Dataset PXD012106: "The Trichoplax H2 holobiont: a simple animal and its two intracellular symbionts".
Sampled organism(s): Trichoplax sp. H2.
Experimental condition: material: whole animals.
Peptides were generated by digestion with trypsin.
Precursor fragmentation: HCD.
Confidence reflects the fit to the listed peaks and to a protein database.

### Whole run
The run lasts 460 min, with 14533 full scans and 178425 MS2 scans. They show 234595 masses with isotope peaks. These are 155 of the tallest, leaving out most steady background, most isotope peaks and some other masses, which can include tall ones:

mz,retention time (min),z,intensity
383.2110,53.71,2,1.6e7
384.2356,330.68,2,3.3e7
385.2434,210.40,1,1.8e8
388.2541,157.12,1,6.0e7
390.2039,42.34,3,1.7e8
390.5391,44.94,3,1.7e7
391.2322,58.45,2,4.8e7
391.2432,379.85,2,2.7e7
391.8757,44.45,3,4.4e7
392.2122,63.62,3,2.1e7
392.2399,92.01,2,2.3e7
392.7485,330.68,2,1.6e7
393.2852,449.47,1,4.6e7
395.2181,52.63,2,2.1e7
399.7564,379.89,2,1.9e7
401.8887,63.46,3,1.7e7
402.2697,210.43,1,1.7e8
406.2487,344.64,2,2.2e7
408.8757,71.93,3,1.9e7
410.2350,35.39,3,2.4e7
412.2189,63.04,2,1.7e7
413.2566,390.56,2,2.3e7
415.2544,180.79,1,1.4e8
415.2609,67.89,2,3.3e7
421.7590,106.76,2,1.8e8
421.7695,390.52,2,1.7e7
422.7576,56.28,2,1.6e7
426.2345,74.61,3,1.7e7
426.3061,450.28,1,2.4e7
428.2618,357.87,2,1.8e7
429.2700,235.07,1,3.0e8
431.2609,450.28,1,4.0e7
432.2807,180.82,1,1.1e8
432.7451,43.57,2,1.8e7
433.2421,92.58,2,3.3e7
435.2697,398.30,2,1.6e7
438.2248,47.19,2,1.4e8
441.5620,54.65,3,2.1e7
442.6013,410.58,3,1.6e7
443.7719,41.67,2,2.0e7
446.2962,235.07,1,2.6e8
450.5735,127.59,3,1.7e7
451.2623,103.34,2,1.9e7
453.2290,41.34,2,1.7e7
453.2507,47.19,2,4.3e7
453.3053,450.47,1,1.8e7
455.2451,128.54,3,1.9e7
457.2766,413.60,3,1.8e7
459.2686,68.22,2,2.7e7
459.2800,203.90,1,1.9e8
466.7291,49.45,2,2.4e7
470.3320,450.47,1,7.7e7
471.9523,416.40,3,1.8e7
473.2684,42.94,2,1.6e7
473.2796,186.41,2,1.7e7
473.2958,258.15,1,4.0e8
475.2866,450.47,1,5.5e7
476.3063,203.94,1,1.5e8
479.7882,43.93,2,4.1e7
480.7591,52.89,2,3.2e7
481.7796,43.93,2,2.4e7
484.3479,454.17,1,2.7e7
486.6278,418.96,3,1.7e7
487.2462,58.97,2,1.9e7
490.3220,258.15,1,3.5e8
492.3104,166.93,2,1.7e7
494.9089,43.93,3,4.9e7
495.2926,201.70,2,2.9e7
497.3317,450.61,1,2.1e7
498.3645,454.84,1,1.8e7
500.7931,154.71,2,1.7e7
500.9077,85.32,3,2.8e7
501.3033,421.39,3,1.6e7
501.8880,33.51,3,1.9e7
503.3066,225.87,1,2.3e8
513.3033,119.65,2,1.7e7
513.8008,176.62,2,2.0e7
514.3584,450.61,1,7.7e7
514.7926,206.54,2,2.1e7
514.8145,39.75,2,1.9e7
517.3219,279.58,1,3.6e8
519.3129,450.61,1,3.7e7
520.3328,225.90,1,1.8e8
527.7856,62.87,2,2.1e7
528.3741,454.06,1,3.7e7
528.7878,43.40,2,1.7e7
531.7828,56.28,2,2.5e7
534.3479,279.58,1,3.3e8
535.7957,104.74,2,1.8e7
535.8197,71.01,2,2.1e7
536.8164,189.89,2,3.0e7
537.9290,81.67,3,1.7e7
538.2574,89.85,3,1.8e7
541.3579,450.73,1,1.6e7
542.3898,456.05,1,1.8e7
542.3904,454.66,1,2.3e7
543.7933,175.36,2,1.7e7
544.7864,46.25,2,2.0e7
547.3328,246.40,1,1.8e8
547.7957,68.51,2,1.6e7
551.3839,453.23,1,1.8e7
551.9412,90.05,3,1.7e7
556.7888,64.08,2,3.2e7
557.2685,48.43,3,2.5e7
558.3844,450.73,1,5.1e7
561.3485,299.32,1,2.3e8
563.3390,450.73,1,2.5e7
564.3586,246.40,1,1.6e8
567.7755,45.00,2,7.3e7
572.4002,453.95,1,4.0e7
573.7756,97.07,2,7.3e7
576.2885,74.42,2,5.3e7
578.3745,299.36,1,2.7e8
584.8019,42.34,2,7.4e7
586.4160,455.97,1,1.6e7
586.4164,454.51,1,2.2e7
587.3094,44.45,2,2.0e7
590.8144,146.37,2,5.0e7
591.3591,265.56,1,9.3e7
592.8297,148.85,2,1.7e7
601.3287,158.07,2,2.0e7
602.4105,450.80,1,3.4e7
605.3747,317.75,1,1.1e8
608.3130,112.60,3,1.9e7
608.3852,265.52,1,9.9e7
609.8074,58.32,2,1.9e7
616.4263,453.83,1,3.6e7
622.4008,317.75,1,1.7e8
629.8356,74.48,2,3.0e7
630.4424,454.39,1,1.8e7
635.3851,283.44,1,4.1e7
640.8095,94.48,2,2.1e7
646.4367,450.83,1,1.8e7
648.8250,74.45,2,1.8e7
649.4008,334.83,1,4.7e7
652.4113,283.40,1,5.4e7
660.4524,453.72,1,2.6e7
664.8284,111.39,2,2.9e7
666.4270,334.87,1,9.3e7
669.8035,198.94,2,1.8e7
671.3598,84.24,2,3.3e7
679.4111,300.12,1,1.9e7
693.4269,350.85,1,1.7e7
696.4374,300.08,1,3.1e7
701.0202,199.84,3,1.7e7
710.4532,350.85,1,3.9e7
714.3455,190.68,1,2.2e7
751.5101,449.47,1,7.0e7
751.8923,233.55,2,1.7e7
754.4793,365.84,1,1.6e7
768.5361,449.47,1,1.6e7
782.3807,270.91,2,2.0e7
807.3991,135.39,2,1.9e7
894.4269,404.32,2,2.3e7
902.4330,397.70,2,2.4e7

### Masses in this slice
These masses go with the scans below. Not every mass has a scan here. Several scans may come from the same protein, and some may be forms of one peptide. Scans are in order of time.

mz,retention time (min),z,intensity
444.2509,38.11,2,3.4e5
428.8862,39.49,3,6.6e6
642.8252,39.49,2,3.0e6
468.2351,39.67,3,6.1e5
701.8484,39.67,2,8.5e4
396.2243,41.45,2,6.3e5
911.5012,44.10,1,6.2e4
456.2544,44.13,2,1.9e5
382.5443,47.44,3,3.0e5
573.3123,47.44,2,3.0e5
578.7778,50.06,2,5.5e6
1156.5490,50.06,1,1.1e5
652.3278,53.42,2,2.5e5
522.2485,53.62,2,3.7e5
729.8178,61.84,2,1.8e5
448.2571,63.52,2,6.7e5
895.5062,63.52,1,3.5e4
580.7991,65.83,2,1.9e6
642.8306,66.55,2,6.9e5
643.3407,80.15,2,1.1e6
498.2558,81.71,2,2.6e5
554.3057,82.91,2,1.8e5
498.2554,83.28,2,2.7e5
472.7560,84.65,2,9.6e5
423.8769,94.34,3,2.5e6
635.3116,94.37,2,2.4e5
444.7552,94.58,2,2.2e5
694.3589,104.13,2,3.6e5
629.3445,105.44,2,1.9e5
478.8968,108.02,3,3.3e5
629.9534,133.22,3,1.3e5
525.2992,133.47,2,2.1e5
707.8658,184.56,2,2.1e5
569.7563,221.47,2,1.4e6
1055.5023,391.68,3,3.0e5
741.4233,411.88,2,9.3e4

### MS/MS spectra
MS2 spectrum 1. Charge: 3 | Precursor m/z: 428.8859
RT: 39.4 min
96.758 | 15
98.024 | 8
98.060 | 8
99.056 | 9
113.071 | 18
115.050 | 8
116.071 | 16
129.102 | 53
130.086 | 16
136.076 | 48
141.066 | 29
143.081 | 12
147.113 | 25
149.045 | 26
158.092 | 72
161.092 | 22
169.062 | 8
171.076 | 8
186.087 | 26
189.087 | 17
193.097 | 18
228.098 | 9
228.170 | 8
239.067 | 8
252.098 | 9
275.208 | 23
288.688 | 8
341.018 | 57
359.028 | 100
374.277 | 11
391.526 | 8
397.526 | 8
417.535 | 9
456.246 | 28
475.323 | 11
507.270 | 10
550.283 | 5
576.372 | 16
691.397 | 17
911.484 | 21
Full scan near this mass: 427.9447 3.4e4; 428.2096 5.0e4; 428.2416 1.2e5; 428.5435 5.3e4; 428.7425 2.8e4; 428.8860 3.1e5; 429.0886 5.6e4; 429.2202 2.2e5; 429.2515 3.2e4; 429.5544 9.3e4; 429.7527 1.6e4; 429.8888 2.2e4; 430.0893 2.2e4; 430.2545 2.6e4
Fragment matches:
* 147.113 = y1
* 275.208 = y2
* 374.277 = y3
* 475.323 = y4
* 576.372 = y5
* 288.688 = y5^2+
* 691.397 = y6
* 911.484 = y8
* 456.246 = y8^2+
* 550.283 = y10^2+
* 186.087 = b2
* 129.102 = y1-H2O
* 130.086 = y1-NH3
* 169.062 = b2-NH3
* 158.092 = a2
* 161.092 = internal ST-CO
* 171.076 = internal ST-H2O
* 189.087 = internal ST
* 228.170 = internal VK
* 136.076 = imm(Y)
Peptide candidates:
#1 NASTGYDTTVKK | 99%

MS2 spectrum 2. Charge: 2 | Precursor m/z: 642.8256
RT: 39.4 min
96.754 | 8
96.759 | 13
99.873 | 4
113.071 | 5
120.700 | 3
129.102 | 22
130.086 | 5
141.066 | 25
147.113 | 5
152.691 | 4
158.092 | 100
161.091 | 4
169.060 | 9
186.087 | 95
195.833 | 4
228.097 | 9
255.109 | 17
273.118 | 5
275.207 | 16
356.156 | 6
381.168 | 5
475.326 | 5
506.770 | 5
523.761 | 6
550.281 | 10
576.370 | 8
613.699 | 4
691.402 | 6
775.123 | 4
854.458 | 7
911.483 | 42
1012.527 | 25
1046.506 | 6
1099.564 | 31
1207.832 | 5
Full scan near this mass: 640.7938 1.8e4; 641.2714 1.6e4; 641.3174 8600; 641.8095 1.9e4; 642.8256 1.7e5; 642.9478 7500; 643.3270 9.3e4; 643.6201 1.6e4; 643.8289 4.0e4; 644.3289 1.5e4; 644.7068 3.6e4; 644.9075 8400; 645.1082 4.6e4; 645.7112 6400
Same neutral mass as scan 1, at another charge and at about the same time. The peaks in common include scan 1's b2, y1, y2, y4, y5, y6, y8 and y10^2+.
Fragment matches:
* 147.113 = y1
* 275.207 = y2
* 475.326 = y4
* 576.370 = y5
* 691.402 = y6
* 854.458 = y7
* 911.483 = y8
* 1012.527 = y9
* 506.770 = y9^2+
* 1099.564 = y10
* 550.281 = y10^2+
* 186.087 = b2
* 273.118 = b3
* 129.102 = y1-H2O
* 130.086 = y1-NH3
* 169.060 = b2-NH3
* 255.109 = b3-H2O
* 356.156 = b4-H2O
* 158.092 = a2
Peptide candidates:
#1 NASTGYDTTVKK | 99%

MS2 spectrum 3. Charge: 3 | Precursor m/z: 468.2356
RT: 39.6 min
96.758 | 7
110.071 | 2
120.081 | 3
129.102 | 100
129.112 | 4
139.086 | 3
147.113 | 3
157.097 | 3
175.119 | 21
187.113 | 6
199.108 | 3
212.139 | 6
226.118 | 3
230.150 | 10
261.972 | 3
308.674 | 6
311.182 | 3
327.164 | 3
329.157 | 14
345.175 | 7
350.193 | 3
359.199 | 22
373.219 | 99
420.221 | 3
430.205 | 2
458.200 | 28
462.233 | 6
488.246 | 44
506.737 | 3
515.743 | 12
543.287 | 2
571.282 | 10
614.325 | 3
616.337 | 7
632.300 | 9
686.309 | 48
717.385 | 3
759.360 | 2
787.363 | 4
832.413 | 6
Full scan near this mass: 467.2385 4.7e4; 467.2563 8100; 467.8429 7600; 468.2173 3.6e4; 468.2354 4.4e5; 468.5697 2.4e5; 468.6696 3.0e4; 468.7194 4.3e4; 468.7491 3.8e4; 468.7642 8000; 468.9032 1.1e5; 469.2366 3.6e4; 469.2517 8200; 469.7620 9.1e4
Fragment matches:
* 175.119 = y1
* 373.219 = y3
* 187.113 = y3^2+
* 488.246 = y4
* 616.337 = y5
* 308.674 = y5^2+
* 717.385 = y6
* 359.199 = y6^2+
* 832.413 = y7
* 329.157 = b3
* 458.200 = b4
* 571.282 = b5
* 686.309 = b6
* 787.363 = b7
* 515.743 = b9^2+
* 350.193 = y6-H2O^2+
* 506.737 = b9-H2O^2+
* 129.112 = a1
* 430.205 = a4
* 543.287 = a5
* 759.360 = a7
* 462.233 = prec-H2O^3+
* 199.108 = internal PT
* 212.139 = internal TK-H2O
* 230.150 = internal TK
* 327.164 = internal DTK-H2O
* 345.175 = internal DTK
Peptide candidates:
#1 RGDEIDTKDPTR | 99%

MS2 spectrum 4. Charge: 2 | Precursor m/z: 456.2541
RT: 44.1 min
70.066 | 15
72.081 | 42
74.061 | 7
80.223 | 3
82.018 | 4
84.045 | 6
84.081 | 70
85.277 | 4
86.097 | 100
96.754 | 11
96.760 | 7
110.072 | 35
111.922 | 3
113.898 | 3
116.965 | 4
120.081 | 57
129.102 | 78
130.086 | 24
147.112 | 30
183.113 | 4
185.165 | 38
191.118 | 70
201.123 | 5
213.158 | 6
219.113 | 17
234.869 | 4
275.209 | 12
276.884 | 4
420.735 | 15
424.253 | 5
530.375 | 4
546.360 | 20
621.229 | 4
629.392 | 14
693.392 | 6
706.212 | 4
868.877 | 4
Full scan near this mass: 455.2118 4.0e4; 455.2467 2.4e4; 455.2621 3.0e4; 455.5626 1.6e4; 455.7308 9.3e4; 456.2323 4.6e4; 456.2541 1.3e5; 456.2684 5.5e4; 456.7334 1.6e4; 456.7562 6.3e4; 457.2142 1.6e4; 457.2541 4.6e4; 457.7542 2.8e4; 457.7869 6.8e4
Fragment matches:
* 147.112 = y1
* 275.209 = y2
* 546.360 = y5
* 693.392 = y6
* 420.735 = y7^2+
* 219.113 = b2
* 129.102 = y1-H2O
* 130.086 = y1-NH3
* 191.118 = a2
* 424.253 = prec-CH4SO^2+
* 74.061 = imm(T)
* 84.081 = imm(K-NH3)
* 86.097 = imm(L/I)
* 120.081 = imm(F)
Peptide candidates:
#1 AFM(+15.99)GTLKK | 99%

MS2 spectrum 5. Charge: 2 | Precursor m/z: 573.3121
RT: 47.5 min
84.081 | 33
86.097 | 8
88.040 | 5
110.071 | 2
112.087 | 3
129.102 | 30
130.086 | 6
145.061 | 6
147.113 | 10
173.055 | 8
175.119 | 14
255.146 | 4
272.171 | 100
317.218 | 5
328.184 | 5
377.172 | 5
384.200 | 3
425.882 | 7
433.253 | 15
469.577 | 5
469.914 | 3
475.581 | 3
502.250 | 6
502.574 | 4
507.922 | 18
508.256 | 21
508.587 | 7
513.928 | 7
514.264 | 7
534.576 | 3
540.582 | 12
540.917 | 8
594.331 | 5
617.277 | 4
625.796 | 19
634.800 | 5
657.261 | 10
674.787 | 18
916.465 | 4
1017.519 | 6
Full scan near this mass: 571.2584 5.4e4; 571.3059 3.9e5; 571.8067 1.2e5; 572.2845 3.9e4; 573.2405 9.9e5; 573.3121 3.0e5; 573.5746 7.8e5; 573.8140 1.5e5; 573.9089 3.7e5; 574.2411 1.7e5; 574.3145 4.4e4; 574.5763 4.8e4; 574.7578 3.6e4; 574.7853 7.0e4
Fragment matches:
* 147.113 = y1
* 317.218 = y3
* 916.465 = y8
* 1017.519 = y9
* 129.102 = y1-H2O
* 130.086 = y1-NH3
* 84.081 = imm(K-NH3)
* 86.097 = imm(L/I)
* 88.040 = imm(D)
Peptide candidates:
#1 KTENDIQGLK | 90%

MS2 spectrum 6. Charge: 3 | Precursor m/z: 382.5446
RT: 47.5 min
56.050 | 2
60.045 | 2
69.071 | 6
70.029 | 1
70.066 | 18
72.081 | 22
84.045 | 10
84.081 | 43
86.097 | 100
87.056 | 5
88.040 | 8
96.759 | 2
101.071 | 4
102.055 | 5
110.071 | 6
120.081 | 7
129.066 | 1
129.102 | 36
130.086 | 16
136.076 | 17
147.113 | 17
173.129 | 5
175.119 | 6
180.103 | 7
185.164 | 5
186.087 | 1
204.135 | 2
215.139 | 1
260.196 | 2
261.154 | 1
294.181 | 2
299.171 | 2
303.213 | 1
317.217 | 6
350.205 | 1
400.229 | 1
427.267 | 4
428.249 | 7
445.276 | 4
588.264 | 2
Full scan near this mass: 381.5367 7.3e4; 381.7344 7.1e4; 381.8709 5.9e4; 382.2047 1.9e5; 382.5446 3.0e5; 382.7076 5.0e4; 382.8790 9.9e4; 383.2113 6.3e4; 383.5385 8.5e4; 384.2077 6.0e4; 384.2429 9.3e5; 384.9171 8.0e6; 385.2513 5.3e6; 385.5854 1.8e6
Fragment matches:
* 147.113 = y1
* 260.196 = y2
* 317.217 = y3
* 445.276 = y4
* 180.103 = b3^2+
* 588.264 = b5
* 129.102 = y1-H2O
* 130.086 = y1-NH3
* 427.267 = y4-H2O
* 428.249 = y4-NH3
* 186.087 = internal QG
* 299.171 = internal IQG
* 84.045 = imm(E-H2O)
* 84.081 = imm(K-NH3)
* 86.097 = imm(L/I)
* 87.056 = imm(N)
* 88.040 = imm(D)
* 101.071 = imm(Q)
* 102.055 = imm(E)
Peptide candidates:
#1 KTENDIQGLK | 99%

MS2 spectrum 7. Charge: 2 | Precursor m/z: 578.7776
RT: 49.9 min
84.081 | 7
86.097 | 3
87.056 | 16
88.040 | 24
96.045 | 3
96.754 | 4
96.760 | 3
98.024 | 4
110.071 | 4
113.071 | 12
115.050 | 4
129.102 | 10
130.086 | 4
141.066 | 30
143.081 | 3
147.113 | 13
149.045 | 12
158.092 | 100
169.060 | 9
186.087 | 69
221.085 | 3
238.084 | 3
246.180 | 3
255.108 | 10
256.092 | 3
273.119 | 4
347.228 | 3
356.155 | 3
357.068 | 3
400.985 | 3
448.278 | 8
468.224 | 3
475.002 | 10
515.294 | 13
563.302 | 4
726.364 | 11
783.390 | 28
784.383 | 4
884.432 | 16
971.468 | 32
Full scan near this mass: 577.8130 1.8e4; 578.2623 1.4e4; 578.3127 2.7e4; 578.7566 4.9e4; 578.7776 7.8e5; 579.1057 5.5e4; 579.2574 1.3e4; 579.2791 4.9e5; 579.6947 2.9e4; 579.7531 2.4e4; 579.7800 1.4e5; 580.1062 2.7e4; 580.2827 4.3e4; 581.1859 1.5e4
Compared with scan 1, this peptide measures about 128.10 Da lighter. Recurring here: scan 1's b2 and y1. Moved by the same mass: scan 1's y3 to 246.180 (y2 here), y4 to 347.228 (y3 here), y5 to 448.278 (y4 here), y6 to 563.302 (y5 here), y8 to 783.390 (y7 here).
Fragment matches:
* 147.113 = y1
* 246.180 = y2
* 347.228 = y3
* 448.278 = y4
* 563.302 = y5
* 726.364 = y6
* 783.390 = y7
* 884.432 = y8
* 971.468 = y9
* 186.087 = b2
* 273.119 = b3
* 129.102 = y1-H2O
* 130.086 = y1-NH3
* 169.060 = b2-NH3
* 255.108 = b3-H2O
* 256.092 = b3-NH3
* 356.155 = b4-H2O
* 87.056 = a1
* 158.092 = a2
* 84.081 = imm(K-NH3)
* 88.040 = imm(D)
Peptide candidates:
#1 NASTGYDTTVK | 99%

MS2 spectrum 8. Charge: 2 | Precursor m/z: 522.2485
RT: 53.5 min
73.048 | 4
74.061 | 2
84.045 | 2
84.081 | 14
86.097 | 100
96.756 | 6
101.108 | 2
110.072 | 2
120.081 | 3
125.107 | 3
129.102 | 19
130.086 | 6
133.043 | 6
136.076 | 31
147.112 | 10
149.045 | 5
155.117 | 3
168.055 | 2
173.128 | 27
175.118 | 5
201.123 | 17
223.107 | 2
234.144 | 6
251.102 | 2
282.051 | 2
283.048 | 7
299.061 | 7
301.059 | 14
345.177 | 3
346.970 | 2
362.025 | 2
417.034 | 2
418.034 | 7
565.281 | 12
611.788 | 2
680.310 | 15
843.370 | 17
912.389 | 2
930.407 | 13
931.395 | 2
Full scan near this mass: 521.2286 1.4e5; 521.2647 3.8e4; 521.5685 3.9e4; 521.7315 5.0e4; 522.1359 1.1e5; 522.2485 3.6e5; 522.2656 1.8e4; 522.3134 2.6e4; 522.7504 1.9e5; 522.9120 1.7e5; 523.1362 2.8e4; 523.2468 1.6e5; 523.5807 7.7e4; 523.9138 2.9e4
Fragment matches:
* 147.112 = y1
* 234.144 = y2
* 565.281 = y5
* 680.310 = y6
* 843.370 = y7
* 930.407 = y8
* 201.123 = b2
* 129.102 = y1-H2O
* 130.086 = y1-NH3
* 345.177 = y3-H2O
* 912.389 = y8-H2O
* 173.128 = a2
* 223.107 = internal SY-CO
* 251.102 = internal SY
* 74.061 = imm(T)
* 84.045 = imm(E-H2O)
* 84.081 = imm(K-NH3)
* 86.097 = imm(L/I)
* 101.108 = imm(K)
* 136.076 = imm(Y)
Peptide candidates:
#1 LSYDTTESK | 99%

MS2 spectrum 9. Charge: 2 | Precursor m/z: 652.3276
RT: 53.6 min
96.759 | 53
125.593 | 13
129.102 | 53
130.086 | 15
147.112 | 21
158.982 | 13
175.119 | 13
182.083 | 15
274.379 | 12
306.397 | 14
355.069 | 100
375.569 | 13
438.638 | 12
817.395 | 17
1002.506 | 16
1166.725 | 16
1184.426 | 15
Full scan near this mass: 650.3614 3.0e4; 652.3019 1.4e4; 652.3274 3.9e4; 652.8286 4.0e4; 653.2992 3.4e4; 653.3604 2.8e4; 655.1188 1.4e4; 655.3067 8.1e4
Fragment matches: no assignments
Peptide candidates: no confident match

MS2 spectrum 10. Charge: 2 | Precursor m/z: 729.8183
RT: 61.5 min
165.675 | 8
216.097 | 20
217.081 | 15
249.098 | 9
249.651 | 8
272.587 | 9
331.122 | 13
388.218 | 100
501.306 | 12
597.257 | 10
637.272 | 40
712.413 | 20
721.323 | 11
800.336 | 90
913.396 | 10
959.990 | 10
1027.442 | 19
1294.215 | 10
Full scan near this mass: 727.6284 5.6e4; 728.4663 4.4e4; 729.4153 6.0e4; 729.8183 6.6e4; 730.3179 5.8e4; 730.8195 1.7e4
Fragment matches:
* 637.272 = y5
* 800.336 = y6
* 1027.442 = y8
* 217.081 = b2
* 331.122 = b3
* 216.097 = internal NT
Peptide candidates:
#1 TDNTNIYTNSC(+57.02)R | 90%

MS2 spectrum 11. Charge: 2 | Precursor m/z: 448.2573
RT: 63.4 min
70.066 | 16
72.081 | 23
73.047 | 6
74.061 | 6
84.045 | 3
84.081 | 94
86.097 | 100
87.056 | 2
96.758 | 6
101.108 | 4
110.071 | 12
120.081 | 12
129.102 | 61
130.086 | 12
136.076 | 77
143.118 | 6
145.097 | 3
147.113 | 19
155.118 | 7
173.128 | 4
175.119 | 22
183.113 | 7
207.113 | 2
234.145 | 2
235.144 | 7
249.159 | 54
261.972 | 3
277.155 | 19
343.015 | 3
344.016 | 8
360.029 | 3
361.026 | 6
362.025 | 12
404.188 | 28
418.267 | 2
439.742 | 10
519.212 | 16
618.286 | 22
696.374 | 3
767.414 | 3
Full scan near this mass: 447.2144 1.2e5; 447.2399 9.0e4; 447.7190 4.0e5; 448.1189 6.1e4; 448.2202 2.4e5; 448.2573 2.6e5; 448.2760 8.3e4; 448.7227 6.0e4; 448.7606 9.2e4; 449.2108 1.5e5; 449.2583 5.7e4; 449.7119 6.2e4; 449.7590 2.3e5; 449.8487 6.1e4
Fragment matches:
* 147.113 = y1
* 418.267 = y4
* 696.374 = y6
* 767.414 = y7
* 129.102 = y1-H2O
* 130.086 = y1-NH3
* 183.113 = b2-NH3
* 101.108 = a1
* 439.742 = prec-NH3^2+
* 74.061 = imm(T)
* 84.081 = imm(K-NH3)
* 86.097 = imm(L/I)
* 120.081 = imm(F)
Peptide candidates:
#1 KAFMGTLK | 99%

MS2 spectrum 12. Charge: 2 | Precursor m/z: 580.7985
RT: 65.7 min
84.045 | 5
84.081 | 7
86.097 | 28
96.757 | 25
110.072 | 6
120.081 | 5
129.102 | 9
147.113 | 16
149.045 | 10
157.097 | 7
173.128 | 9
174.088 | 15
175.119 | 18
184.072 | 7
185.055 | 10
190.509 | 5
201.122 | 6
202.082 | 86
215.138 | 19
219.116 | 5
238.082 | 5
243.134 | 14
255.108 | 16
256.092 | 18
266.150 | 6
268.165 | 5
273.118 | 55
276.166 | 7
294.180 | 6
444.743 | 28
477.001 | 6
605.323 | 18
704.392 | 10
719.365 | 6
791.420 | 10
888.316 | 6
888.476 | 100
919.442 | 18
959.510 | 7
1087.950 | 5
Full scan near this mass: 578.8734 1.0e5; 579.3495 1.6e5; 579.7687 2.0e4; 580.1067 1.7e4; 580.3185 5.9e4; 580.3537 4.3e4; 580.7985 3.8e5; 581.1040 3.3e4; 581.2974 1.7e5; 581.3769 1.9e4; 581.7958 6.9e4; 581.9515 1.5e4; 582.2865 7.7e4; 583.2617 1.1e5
Fragment matches:
* 175.119 = y1
* 276.166 = y2
* 605.323 = y5
* 704.392 = y6
* 791.420 = y7
* 888.476 = y8
* 444.743 = y8^2+
* 959.510 = y9
* 202.082 = b2
* 273.118 = b3
* 184.072 = b2-H2O
* 185.055 = b2-NH3
* 255.108 = b3-H2O
* 256.092 = b3-NH3
* 174.088 = a2
* 173.128 = internal VT-CO
* 201.122 = internal VT
* 84.045 = imm(E-H2O)
Peptide candidates:
#1 NSAPSVVTETR | 99%

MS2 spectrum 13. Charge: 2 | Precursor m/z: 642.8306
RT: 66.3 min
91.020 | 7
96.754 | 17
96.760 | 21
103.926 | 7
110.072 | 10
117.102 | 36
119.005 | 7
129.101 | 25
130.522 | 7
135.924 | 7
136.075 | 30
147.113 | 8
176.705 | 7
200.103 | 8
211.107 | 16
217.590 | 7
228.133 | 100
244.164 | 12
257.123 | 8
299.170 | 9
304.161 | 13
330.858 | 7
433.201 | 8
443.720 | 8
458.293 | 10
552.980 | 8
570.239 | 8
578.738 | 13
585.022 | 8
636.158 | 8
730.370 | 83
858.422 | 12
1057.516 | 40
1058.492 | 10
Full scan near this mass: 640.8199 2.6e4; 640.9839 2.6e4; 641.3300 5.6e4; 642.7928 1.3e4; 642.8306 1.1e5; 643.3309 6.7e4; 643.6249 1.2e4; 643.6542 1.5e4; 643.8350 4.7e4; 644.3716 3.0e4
Fragment matches:
* 304.161 = y2
* 433.201 = y3
* 730.370 = y6
* 858.422 = y7
* 1057.516 = y9
* 228.133 = b2
* 299.170 = b3
* 211.107 = b2-NH3
* 200.103 = internal QA
* 257.123 = internal QQ
Peptide candidates:
#1 VQAQQPSIEER | 99%

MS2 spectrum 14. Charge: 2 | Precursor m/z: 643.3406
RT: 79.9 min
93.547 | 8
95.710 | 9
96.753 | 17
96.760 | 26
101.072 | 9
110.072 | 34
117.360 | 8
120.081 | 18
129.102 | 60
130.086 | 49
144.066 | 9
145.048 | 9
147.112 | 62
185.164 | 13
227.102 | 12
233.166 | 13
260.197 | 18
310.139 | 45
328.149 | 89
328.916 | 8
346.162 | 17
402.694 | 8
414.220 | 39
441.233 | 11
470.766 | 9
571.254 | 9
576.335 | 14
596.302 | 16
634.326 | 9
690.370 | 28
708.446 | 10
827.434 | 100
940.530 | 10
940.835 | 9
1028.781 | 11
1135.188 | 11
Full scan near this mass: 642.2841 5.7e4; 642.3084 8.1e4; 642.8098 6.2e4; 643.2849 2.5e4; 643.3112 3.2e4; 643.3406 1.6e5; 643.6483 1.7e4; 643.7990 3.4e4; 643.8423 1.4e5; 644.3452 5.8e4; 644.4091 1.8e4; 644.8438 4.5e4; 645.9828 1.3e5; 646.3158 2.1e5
Fragment matches:
* 147.112 = y1
* 260.197 = y2
* 576.335 = y5
* 690.370 = y6
* 827.434 = y7
* 414.220 = y7^2+
* 940.530 = y8
* 470.766 = y8^2+
* 144.066 = b1
* 346.162 = b3
* 596.302 = b5
* 129.102 = y1-H2O
* 130.086 = y1-NH3
* 227.102 = b2-H2O
* 328.149 = b3-H2O
* 441.233 = b4-H2O
* 634.326 = prec-H2O^2+
* 101.072 = imm(Q)
* 110.072 = imm(H)
Peptide candidates:
#1 (+42.01)-TTTIHNTSQLK | 99%

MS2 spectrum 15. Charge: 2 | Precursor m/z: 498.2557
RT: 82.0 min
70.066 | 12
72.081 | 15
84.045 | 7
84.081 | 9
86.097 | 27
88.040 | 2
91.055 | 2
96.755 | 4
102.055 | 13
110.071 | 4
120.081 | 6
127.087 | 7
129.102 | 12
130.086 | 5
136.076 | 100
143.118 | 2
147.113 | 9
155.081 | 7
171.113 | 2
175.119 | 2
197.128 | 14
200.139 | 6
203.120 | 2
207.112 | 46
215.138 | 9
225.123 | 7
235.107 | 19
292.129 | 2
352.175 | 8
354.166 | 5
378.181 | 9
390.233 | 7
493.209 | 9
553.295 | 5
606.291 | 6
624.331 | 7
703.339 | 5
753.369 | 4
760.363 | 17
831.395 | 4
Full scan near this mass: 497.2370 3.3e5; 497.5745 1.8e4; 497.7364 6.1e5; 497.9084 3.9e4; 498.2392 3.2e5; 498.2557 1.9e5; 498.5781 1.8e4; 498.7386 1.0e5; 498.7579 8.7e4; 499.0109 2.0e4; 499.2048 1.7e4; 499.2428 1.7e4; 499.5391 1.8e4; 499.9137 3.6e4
Fragment matches:
* 147.113 = y1
* 390.233 = y4
* 553.295 = y5
* 624.331 = y6
* 753.369 = y7
* 129.102 = y1-H2O
* 130.086 = y1-NH3
* 225.123 = b2-H2O
* 354.166 = b3-H2O
* 831.395 = b8-H2O
* 102.055 = a1
* 215.138 = a2
* 72.081 = imm(V)
* 84.045 = imm(E-H2O)
* 84.081 = imm(K-NH3)
* 86.097 = imm(L/I)
* 136.076 = imm(Y)
Peptide candidates:
#1 ELEAYGSVK | 99%
Likely interfering peptide: YAGPLDC(+57.02)AK, charge 2, m/z 497.74; its peaks: b2 235.107, b3 292.129, y3 378.181, y4 493.209, y5 606.291, y6 703.339, y7 760.363

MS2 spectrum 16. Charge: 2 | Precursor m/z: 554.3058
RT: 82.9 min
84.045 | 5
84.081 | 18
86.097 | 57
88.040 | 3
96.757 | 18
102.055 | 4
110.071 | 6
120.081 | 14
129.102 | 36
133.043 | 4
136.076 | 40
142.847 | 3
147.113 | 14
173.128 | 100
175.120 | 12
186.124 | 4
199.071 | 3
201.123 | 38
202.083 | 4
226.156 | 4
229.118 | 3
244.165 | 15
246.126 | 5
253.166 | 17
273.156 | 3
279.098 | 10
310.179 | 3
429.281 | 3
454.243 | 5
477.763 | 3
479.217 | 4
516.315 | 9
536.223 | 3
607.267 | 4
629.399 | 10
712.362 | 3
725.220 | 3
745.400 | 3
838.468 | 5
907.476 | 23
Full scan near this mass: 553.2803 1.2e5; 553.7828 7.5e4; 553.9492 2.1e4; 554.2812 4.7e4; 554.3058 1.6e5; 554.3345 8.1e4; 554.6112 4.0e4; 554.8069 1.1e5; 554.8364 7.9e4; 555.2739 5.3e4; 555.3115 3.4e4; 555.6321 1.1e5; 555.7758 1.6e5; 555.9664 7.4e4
Fragment matches:
* 147.113 = y1
* 244.165 = y2
* 429.281 = y4
* 516.315 = y5
* 629.399 = y6
* 907.476 = y8
* 454.243 = y8^2+
* 201.123 = b2
* 479.217 = b4
* 129.102 = y1-H2O
* 226.156 = y2-H2O
* 173.128 = a2
* 186.124 = internal GK
* 229.118 = internal DL
* 273.156 = internal SGK
* 279.098 = internal YD
* 84.081 = imm(K-NH3)
* 86.097 = imm(L/I)
* 88.040 = imm(D)
* 136.076 = imm(Y)
Peptide candidates:
#1 SIYDLSGKPK | 99%

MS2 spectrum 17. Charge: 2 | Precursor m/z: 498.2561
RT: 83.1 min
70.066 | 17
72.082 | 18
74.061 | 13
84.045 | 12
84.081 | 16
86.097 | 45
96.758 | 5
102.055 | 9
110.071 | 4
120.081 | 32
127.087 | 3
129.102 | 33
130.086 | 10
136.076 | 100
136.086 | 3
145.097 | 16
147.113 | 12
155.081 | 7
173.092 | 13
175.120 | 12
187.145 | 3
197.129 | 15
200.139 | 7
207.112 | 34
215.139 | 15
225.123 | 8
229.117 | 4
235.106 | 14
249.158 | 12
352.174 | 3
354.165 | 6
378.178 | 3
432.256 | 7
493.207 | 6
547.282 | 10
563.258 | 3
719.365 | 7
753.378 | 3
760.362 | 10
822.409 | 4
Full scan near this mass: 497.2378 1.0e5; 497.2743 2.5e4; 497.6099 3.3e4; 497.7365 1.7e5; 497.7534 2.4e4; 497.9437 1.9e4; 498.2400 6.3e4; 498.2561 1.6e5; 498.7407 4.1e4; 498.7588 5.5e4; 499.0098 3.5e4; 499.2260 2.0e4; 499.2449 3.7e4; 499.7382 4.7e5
Fragment matches:
* 147.113 = y1
* 753.378 = y7
* 129.102 = y1-H2O
* 130.086 = y1-NH3
* 225.123 = b2-H2O
* 354.165 = b3-H2O
* 102.055 = a1
* 215.139 = a2
* 207.112 = internal AY-CO
* 235.106 = internal AY
* 72.082 = imm(V)
* 84.045 = imm(E-H2O)
* 84.081 = imm(K-NH3)
* 86.097 = imm(L/I)
* 136.076 = imm(Y)
Peptide candidates:
#1 ELEAYGSVK | 90%

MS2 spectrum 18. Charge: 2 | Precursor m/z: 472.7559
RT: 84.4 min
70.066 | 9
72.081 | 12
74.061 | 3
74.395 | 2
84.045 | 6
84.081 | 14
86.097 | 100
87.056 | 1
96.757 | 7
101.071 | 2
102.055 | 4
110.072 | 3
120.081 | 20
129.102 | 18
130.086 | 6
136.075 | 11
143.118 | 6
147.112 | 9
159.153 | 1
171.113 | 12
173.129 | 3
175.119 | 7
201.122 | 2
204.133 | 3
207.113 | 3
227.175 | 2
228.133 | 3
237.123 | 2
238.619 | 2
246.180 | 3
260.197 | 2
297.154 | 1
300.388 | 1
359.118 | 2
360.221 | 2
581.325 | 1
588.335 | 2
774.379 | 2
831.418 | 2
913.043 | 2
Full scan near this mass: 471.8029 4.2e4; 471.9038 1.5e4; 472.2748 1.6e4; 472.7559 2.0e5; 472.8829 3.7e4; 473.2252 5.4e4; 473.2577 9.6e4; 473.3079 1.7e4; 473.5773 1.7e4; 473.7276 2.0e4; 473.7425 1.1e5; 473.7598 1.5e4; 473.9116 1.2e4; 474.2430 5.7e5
Fragment matches:
* 147.112 = y1
* 246.180 = y2
* 360.221 = y3
* 588.335 = y5
* 831.418 = y8
* 171.113 = b2
* 228.133 = b3
* 129.102 = y1-H2O
* 130.086 = y1-NH3
* 143.118 = a2
* 359.118 = internal GGED
* 72.081 = imm(V)
* 84.045 = imm(E-H2O)
* 84.081 = imm(K-NH3)
* 86.097 = imm(L/I)
* 87.056 = imm(N)
* 102.055 = imm(E)
Peptide candidates:
#1 LGGEDINVK | 99%

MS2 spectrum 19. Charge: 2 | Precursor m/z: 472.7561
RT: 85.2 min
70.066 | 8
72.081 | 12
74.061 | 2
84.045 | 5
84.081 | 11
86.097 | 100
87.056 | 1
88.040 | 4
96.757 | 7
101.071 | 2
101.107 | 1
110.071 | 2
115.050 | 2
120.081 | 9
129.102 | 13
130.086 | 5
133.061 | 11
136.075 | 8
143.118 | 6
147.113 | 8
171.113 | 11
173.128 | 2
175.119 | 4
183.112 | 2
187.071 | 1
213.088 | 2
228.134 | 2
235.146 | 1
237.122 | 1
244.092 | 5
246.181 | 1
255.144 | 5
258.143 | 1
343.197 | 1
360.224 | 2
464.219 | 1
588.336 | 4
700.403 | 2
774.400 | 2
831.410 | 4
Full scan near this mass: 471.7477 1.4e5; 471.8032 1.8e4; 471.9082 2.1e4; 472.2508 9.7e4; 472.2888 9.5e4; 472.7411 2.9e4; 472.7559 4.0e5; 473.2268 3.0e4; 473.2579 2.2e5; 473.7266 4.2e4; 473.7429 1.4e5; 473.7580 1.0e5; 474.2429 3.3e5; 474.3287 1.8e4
Same precursor as scan 18. The peaks in common include that scan's b2, b3, y1, y2, y3 and y5.
Fragment matches:
* 147.113 = y1
* 246.181 = y2
* 360.224 = y3
* 588.336 = y5
* 774.400 = y7
* 171.113 = b2
* 228.134 = b3
* 129.102 = y1-H2O
* 130.086 = y1-NH3
* 343.197 = y3-NH3
* 143.118 = a2
* 115.050 = internal GG
* 187.071 = internal GE
* 244.092 = internal GGE
* 72.081 = imm(V)
* 84.045 = imm(E-H2O)
* 84.081 = imm(K-NH3)
* 86.097 = imm(L/I)
* 87.056 = imm(N)
* 88.040 = imm(D)
* 101.107 = imm(K)
Peptide candidates:
#1 LGGEDINVK | 99%

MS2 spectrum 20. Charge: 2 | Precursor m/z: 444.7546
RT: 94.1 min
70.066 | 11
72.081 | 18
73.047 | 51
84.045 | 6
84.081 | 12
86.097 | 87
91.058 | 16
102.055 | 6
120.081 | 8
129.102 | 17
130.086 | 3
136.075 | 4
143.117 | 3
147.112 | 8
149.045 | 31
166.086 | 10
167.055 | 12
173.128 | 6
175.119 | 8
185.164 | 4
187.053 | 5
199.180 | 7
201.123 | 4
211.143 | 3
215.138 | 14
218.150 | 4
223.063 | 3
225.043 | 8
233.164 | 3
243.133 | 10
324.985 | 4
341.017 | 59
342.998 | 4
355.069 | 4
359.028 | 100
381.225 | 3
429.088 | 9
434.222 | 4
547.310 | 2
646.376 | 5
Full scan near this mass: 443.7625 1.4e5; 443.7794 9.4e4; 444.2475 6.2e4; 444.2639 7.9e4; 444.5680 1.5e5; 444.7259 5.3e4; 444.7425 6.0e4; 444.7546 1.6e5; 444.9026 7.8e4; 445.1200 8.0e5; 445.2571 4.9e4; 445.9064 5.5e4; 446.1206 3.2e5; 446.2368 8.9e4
Fragment matches:
* 147.112 = y1
* 218.150 = y2
* 434.222 = y4
* 547.310 = y5
* 646.376 = y6
* 243.133 = b2
* 129.102 = y1-H2O
* 130.086 = y1-NH3
* 201.123 = y2-NH3
* 215.138 = a2
* 72.081 = imm(V)
* 84.045 = imm(E-H2O)
* 84.081 = imm(K-NH3)
* 86.097 = imm(L/I)
* 102.055 = imm(E)
Peptide candidates:
#1 LEVITDAK | 85%
#2 other | 15%

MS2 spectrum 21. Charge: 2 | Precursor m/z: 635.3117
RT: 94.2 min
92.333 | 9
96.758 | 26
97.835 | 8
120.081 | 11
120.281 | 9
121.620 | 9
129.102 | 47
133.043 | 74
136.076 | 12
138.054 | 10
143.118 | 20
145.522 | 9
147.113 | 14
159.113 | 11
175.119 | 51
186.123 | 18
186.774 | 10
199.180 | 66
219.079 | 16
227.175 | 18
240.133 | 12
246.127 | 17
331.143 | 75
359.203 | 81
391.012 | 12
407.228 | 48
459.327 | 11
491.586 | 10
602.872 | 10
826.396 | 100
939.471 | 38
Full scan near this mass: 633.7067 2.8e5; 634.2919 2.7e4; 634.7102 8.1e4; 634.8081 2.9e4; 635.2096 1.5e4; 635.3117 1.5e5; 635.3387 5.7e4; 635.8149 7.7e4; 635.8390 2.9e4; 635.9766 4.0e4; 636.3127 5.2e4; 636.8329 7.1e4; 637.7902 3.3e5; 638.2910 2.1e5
Fragment matches:
* 175.119 = y1
* 359.203 = y3
* 826.396 = y7
* 939.471 = y8
* 331.143 = b3
* 143.118 = a2
* 133.043 = imm(C(cam))
Peptide candidates:
#1 VAC(+57.02)IGSWHPSR | 90%

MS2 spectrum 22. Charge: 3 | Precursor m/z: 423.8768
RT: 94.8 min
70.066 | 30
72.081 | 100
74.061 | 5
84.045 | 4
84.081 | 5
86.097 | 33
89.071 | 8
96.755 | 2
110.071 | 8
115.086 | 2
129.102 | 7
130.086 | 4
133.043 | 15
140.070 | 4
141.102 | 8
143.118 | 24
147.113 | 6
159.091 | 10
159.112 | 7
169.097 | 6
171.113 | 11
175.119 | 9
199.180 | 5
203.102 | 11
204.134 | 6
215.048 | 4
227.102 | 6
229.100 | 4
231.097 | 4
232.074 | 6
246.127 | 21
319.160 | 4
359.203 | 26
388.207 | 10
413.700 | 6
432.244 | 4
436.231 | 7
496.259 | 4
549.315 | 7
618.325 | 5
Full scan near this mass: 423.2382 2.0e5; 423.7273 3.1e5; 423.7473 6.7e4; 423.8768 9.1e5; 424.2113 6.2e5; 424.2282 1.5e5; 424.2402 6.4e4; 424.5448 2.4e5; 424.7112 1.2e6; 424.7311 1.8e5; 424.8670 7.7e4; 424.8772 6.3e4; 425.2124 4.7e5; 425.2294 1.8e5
Fragment matches:
* 175.119 = y1
* 359.203 = y3
* 496.259 = y4
* 413.700 = y7^2+
* 171.113 = b2
* 143.118 = a2
* 232.074 = internal AC(+57.02)
* 70.066 = imm(P)
* 72.081 = imm(V)
* 86.097 = imm(L/I)
* 110.071 = imm(H)
* 133.043 = imm(C(cam))
* 159.091 = imm(W)
Peptide candidates:
#1 VAC(+57.02)IGSWHPSR | 98%

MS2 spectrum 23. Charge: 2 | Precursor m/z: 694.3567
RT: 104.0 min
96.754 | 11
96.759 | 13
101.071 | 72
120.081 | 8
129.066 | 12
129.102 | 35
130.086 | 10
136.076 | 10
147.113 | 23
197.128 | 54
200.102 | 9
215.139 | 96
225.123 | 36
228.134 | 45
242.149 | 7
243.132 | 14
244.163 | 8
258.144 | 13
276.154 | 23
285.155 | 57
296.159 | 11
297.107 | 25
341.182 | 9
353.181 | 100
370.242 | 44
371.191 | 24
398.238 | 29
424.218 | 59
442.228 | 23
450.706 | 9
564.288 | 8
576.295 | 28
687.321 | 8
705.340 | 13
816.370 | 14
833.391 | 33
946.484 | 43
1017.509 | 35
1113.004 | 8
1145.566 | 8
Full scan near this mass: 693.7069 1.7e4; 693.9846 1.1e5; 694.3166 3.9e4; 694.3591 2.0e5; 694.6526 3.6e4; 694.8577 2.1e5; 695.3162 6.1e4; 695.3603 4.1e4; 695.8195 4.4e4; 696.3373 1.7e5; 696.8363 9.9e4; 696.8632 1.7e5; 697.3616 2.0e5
Fragment matches:
* 147.113 = y1
* 276.154 = y2
* 576.295 = y5
* 705.340 = y6
* 353.181 = y6^2+
* 833.391 = y7
* 946.484 = y8
* 1017.509 = y9
* 1145.566 = y10
* 243.132 = b2
* 371.191 = b3
* 442.228 = b4
* 129.102 = y1-H2O
* 130.086 = y1-NH3
* 258.144 = y2-H2O
* 687.321 = y6-H2O
* 816.370 = y7-NH3
* 564.288 = y10-H2O^2+
* 225.123 = b2-H2O
* 424.218 = b4-H2O
* 215.139 = a2
* 200.102 = internal QA
* 242.149 = internal IQ
* 101.071 = imm(Q)
Peptide candidates:
#1 EIQALQESNVEK | 99%

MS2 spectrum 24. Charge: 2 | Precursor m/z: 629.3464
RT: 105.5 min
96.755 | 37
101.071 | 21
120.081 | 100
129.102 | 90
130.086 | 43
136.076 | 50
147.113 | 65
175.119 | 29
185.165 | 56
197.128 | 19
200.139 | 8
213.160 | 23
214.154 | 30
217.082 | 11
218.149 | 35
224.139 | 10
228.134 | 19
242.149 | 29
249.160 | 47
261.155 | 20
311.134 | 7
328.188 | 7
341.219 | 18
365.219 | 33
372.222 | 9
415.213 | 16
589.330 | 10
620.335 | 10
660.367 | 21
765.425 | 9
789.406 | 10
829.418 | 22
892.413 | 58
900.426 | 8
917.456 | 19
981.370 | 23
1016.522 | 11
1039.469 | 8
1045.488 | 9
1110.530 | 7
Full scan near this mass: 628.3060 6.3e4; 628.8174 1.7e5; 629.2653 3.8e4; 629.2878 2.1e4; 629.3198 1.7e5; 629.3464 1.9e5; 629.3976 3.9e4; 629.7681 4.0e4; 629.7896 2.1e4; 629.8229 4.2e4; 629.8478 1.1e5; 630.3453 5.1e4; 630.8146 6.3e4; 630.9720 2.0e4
Fragment matches:
* 147.113 = y1
* 261.155 = y2
* 589.330 = y6
* 660.367 = y7
* 789.406 = y8
* 242.149 = b2
* 341.219 = b3
* 129.102 = y1-H2O
* 130.086 = y1-NH3
* 224.139 = b2-H2O
* 101.071 = a1
* 214.154 = a2
* 620.335 = prec-H2O^2+
Peptide candidates:
#1 QLVQEAGSALNK | 99%

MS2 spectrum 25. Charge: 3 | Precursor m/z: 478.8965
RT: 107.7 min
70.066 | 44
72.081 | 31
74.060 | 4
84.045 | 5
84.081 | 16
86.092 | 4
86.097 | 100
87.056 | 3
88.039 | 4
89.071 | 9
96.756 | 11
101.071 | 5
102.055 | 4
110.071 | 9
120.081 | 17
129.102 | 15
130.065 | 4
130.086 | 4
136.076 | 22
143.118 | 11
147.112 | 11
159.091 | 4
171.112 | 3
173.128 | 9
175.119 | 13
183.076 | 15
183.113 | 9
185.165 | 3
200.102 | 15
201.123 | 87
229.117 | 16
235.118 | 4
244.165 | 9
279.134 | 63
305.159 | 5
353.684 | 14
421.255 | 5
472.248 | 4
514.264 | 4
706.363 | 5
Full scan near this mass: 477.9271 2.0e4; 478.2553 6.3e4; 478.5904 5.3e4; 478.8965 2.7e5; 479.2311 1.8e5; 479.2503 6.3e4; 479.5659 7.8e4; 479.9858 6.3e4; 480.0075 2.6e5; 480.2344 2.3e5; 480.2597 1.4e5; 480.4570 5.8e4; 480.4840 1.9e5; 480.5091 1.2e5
Fragment matches:
* 147.112 = y1
* 74.060 = y1^2+
* 244.165 = y2
* 472.248 = y4
* 305.159 = y5^2+
* 706.363 = y6
* 353.684 = y6^2+
* 229.117 = b2
* 129.102 = y1-H2O
* 130.086 = y1-NH3
* 88.039 = a1
* 201.123 = a2
* 200.102 = internal AQ
* 235.118 = internal PH
* 70.066 = imm(P)
* 84.045 = imm(Q-NH3)
* 84.081 = imm(K-NH3)
* 86.097 = imm(L/I)
* 87.056 = imm(N)
* 101.071 = imm(Q)
* 110.071 = imm(H)
* 159.091 = imm(W)
Peptide candidates:
#1 DLAQWDPHNNPK | 99%

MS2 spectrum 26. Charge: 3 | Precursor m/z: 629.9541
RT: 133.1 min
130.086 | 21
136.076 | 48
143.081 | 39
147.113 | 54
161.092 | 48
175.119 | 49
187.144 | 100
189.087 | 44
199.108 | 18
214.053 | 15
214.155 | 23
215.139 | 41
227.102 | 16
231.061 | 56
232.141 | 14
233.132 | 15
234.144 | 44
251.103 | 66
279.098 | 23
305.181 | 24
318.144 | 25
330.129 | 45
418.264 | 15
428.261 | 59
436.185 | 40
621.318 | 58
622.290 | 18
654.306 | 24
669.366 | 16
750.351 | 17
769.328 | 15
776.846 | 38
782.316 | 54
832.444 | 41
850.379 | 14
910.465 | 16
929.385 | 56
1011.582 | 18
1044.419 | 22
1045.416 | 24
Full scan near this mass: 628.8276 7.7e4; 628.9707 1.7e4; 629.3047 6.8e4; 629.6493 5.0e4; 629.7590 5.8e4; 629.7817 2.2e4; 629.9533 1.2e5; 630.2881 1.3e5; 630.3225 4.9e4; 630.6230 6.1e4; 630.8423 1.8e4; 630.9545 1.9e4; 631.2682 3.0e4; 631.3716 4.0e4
Fragment matches:
* 147.113 = y1
* 234.144 = y2
* 305.181 = y3
* 418.264 = y4
* 669.366 = y6
* 776.846 = y13^2+
* 850.379 = y14^2+
* 189.087 = b2
* 130.086 = y1-NH3
* 318.144 = b3-H2O
* 161.092 = a2
* 136.076 = imm(Y)
Peptide candidates:
#1 STFGQNC(+57.02)NFYHNIASK | 99%

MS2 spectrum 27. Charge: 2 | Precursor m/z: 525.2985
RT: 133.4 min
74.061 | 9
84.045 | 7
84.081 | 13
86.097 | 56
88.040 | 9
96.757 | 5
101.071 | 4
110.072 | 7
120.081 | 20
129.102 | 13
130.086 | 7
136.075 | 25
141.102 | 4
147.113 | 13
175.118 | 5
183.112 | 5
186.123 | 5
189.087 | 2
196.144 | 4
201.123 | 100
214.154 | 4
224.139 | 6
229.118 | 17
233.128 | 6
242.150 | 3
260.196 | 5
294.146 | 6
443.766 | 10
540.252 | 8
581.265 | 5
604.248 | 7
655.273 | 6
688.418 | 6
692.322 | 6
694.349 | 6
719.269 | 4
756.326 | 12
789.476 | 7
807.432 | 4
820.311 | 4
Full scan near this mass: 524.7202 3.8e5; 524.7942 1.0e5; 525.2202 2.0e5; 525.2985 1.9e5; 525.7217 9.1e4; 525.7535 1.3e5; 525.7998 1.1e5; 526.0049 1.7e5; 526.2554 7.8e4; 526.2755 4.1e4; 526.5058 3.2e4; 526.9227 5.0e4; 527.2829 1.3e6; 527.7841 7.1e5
Fragment matches:
* 147.113 = y1
* 260.196 = y2
* 688.418 = y6
* 789.476 = y7
* 443.766 = y8^2+
* 129.102 = y1-H2O
* 130.086 = y1-NH3
* 233.128 = a2
* 74.061 = imm(T)
* 84.045 = imm(E-H2O)
* 84.081 = imm(K-NH3)
* 86.097 = imm(L/I)
* 136.075 = imm(Y)
Peptide candidates:
#1 YPTTEVVLK | 99%

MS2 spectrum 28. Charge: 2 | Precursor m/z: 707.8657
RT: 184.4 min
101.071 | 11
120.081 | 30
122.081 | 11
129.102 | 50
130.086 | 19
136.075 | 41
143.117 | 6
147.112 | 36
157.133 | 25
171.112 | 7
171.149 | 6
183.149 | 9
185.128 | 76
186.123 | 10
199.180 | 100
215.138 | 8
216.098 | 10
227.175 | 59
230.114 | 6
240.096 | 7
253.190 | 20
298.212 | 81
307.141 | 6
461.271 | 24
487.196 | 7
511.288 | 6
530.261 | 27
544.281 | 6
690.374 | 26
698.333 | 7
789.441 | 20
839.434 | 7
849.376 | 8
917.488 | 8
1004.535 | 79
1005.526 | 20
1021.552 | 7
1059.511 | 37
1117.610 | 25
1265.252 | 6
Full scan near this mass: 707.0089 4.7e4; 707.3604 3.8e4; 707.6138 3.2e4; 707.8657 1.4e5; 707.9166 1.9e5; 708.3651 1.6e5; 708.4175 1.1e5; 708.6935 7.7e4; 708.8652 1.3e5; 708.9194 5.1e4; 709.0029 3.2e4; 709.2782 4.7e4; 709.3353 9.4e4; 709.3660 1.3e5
Fragment matches:
* 147.112 = y1
* 307.141 = y2
* 849.376 = y7
* 1059.511 = y9
* 530.261 = y9^2+
* 227.175 = b2
* 129.102 = y1-H2O
* 130.086 = y1-NH3
* 199.180 = a2
Peptide candidates:
#1 IIEPLDENLAC(+57.02)K | 90%
Likely interfering peptide: IALISQVTQSQVK, charge 2, m/z 707.92; its peaks: b2 185.128, b3 298.212, y4 461.271, y6 690.374, y7 789.441, y9 1004.535

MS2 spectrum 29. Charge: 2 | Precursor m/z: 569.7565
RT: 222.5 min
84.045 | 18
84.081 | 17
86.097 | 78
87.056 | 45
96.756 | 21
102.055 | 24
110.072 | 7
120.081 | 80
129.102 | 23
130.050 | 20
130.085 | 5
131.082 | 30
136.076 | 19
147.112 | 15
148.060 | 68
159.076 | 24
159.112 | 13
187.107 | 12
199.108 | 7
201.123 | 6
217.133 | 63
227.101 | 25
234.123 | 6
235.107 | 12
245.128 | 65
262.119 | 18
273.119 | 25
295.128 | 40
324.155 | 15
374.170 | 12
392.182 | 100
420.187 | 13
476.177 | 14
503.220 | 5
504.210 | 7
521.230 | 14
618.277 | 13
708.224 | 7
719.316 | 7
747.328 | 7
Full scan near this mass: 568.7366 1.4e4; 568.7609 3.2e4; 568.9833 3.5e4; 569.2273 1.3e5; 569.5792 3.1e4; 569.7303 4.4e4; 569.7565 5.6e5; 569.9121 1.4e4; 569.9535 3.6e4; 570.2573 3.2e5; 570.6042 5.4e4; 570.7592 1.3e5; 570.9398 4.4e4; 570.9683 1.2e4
Fragment matches:
* 148.060 = y1
* 295.128 = y2
* 392.182 = y3
* 719.316 = y6
* 159.076 = b2
* 273.119 = b3
* 420.187 = b4
* 521.230 = b5
* 747.328 = b7
* 130.050 = y1-H2O
* 374.170 = y3-H2O
* 503.220 = b5-H2O
* 504.210 = b5-NH3
* 131.082 = a2
* 245.128 = a3
* 199.108 = internal TP
* 227.101 = internal PE
* 234.123 = internal NF-CO
* 262.119 = internal NF
* 324.155 = internal PEP
* 84.045 = imm(E-H2O)
* 87.056 = imm(N)
* 102.055 = imm(E)
* 120.081 = imm(F)
Peptide candidates:
#1 SANFTPEPFE | 75%
#2 other | 25%

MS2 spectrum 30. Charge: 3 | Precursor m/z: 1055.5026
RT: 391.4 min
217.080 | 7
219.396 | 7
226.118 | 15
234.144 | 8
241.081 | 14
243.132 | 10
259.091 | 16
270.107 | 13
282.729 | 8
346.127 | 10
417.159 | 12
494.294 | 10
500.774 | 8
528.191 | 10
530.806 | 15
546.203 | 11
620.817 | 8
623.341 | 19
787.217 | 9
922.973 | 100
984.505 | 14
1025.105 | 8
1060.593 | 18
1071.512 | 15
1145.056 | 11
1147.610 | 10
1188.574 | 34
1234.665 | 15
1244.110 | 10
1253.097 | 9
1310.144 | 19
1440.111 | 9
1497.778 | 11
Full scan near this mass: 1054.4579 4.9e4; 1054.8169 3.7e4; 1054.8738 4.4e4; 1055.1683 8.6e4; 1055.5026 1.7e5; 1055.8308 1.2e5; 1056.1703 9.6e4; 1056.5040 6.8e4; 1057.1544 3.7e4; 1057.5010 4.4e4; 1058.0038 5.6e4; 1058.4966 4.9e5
Fragment matches:
* 234.144 = y2
* 494.294 = y4
* 623.341 = y5
* 1060.593 = y9
* 530.806 = y9^2+
* 1234.665 = y11
* 984.505 = y17^2+
* 1145.056 = y20^2+
* 1188.574 = y21^2+
* 1253.097 = y22^2+
* 417.159 = b4
* 546.203 = b5
* 1244.110 = y22-H2O^2+
* 270.107 = b3-H2O
* 528.191 = b5-H2O
* 217.080 = internal SE
* 226.118 = internal PQ
* 241.081 = internal EE-H2O
* 243.132 = internal EL
* 259.091 = internal EE
Peptide candidates:
#1 ASEEELESFSSDDIKDFSSPQVIEFLSK as its M+1 isotope | 90%

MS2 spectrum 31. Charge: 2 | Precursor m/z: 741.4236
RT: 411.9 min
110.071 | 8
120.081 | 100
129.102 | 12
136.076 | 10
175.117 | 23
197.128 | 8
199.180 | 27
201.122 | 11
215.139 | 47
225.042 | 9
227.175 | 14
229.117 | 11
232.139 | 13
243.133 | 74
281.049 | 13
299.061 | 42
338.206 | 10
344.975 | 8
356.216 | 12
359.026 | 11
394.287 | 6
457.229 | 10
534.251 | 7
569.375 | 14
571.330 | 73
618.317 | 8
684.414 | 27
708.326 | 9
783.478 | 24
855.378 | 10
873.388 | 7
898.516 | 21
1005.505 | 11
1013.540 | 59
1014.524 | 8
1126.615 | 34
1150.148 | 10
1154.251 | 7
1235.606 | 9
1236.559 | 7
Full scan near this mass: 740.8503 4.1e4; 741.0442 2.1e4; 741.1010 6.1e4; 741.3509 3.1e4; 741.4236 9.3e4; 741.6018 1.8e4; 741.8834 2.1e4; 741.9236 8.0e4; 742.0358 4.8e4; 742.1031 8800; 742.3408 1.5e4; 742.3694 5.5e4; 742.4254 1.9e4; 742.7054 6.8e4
Fragment matches:
* 175.117 = y1
* 571.330 = y4
* 684.414 = y5
* 783.478 = y6
* 898.516 = y7
* 1013.540 = y8
* 1126.615 = y9
* 243.133 = b2
* 356.216 = b3
* 338.206 = b3-H2O
* 215.139 = a2
* 199.180 = internal LL-CO
* 201.122 = internal LD-CO
* 227.175 = internal LL
* 229.117 = internal LD
Peptide candidates:
#1 ELLLDDVLPWLR | 99%

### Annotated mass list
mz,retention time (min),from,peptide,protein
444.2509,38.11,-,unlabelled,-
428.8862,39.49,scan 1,NASTGYDTTVKK,60S ribosomal protein L3 (B3RMI6)
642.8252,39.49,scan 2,NASTGYDTTVKK,60S ribosomal protein L3 (B3RMI6)
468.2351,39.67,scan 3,RGDEIDTKDPTR,Leukotriene A(4) hydrolase (B3RUY4)
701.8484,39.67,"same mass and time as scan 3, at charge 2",RGDEIDTKDPTR,Leukotriene A(4) hydrolase (B3RUY4)
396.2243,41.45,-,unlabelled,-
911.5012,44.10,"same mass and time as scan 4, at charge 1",AFM(+15.99)GTLKK,60S ribosomal protein L3 (B3RMI6)
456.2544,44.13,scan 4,AFM(+15.99)GTLKK,60S ribosomal protein L3 (B3RMI6)
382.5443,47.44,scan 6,KTENDIQGLK,PH domain-containing protein (B3SAQ2)
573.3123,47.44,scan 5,KTENDIQGLK,PH domain-containing protein (B3SAQ2)
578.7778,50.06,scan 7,NASTGYDTTVK,60S ribosomal protein L3 (B3RMI6)
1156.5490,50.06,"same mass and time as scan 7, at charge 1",NASTGYDTTVK,60S ribosomal protein L3 (B3RMI6)
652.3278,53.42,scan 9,unlabelled,-
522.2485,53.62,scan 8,LSYDTTESK,U1 small nuclear ribonucleoprotein 70 kDa (B3RL10)
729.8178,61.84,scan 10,TDNTNIYTNSC(+57.02)R,Tetraspanin (B3RLW7)
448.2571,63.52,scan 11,KAFMGTLK,60S ribosomal protein L3 (B3RMI6)
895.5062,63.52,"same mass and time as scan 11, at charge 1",KAFMGTLK,60S ribosomal protein L3 (B3RMI6)
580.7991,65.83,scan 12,NSAPSVVTETR,U1 small nuclear ribonucleoprotein 70 kDa (B3RL10)
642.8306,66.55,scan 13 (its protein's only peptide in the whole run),VQAQQPSIEER,PX domain-containing protein (B3RI99) (rests on one peptide)
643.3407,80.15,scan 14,(+42.01)-TTTIHNTSQLK,PH domain-containing protein (B3SAQ2)
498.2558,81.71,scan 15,ELEAYGSVK,U1 small nuclear ribonucleoprotein 70 kDa (B3RL10)
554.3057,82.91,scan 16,SIYDLSGKPK,U1 small nuclear ribonucleoprotein 70 kDa (B3RL10)
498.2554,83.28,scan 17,ELEAYGSVK,U1 small nuclear ribonucleoprotein 70 kDa (B3RL10)
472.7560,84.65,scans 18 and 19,LGGEDINVK,U1 small nuclear ribonucleoprotein 70 kDa (B3RL10)
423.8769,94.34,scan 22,VAC(+57.02)IGSWHPSR,60S ribosomal protein L3 (B3RMI6)
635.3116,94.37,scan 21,VAC(+57.02)IGSWHPSR,60S ribosomal protein L3 (B3RMI6)
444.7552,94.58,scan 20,LEVITDAK,PH domain-containing protein (B3SAQ2)
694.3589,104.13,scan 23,EIQALQESNVEK,PH domain-containing protein (B3SAQ2)
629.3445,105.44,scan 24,QLVQEAGSALNK,Uncharacterized protein (B3RRH6)
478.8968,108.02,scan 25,DLAQWDPHNNPK,U1 small nuclear ribonucleoprotein 70 kDa (B3RL10)
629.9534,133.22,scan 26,STFGQNC(+57.02)NFYHNIASK,Leukotriene A(4) hydrolase (B3RUY4)
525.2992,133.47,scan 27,YPTTEVVLK,Uncharacterized protein (B3RRH6)
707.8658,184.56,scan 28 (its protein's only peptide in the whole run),IIEPLDENLAC(+57.02)K,CCR4-NOT transcription complex subunit 10 (B3RJH6) (rests on one peptide)
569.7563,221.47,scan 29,SANFTPEPFE (uncertain),-
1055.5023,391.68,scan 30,ASEEELESFSSDDIKDFSSPQVIEFLSK as its M+1 isotope,Leukotriene A(4) hydrolase (B3RUY4)
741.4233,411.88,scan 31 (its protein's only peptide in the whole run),ELLLDDVLPWLR,uS12 prolyl 3-hydroxylase (B3S1N6) (rests on one peptide)

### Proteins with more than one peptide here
- Scans 1, 2, 4, 7, 11, 21 and 22: 5 peptides of 60S ribosomal protein L3 (TRIADDRAFT_63703, B3RMI6, Trichoplax adhaerens). These scans cover residues 257-267, 301-312 and 385-393 of its 399 residues.
- Scans 3, 26 and 30: 3 peptides of Leukotriene A(4) hydrolase (TRIADDRAFT_23795, B3RUY4, Trichoplax adhaerens). These scans cover residues 178-189, 485-512 and 593-608 of its 616 residues.
- Scans 5, 6, 14, 20 and 23: 4 peptides of PH domain-containing protein (TRIADDRAFT_61339, B3SAQ2, Trichoplax adhaerens). These scans cover residues 2-12, 408-419, 493-500 and 525-534 of its 586 residues.
- Scans 8, 12, 15, 16, 17, 18, 19 and 25: 6 peptides of U1 small nuclear ribonucleoprotein 70 kDa (TRIADDRAFT_51837, B3RL10, Trichoplax adhaerens). These scans cover residues 52-62, 84-95, 109-117, 121-129, 133-142 and 199-207 of its 342 residues.
- Scans 24 and 27: 2 peptides of Uncharacterized protein (TRIADDRAFT_54240, B3RRH6, Trichoplax adhaerens). These scans cover residues 44-55 and 255-263 of its 291 residues.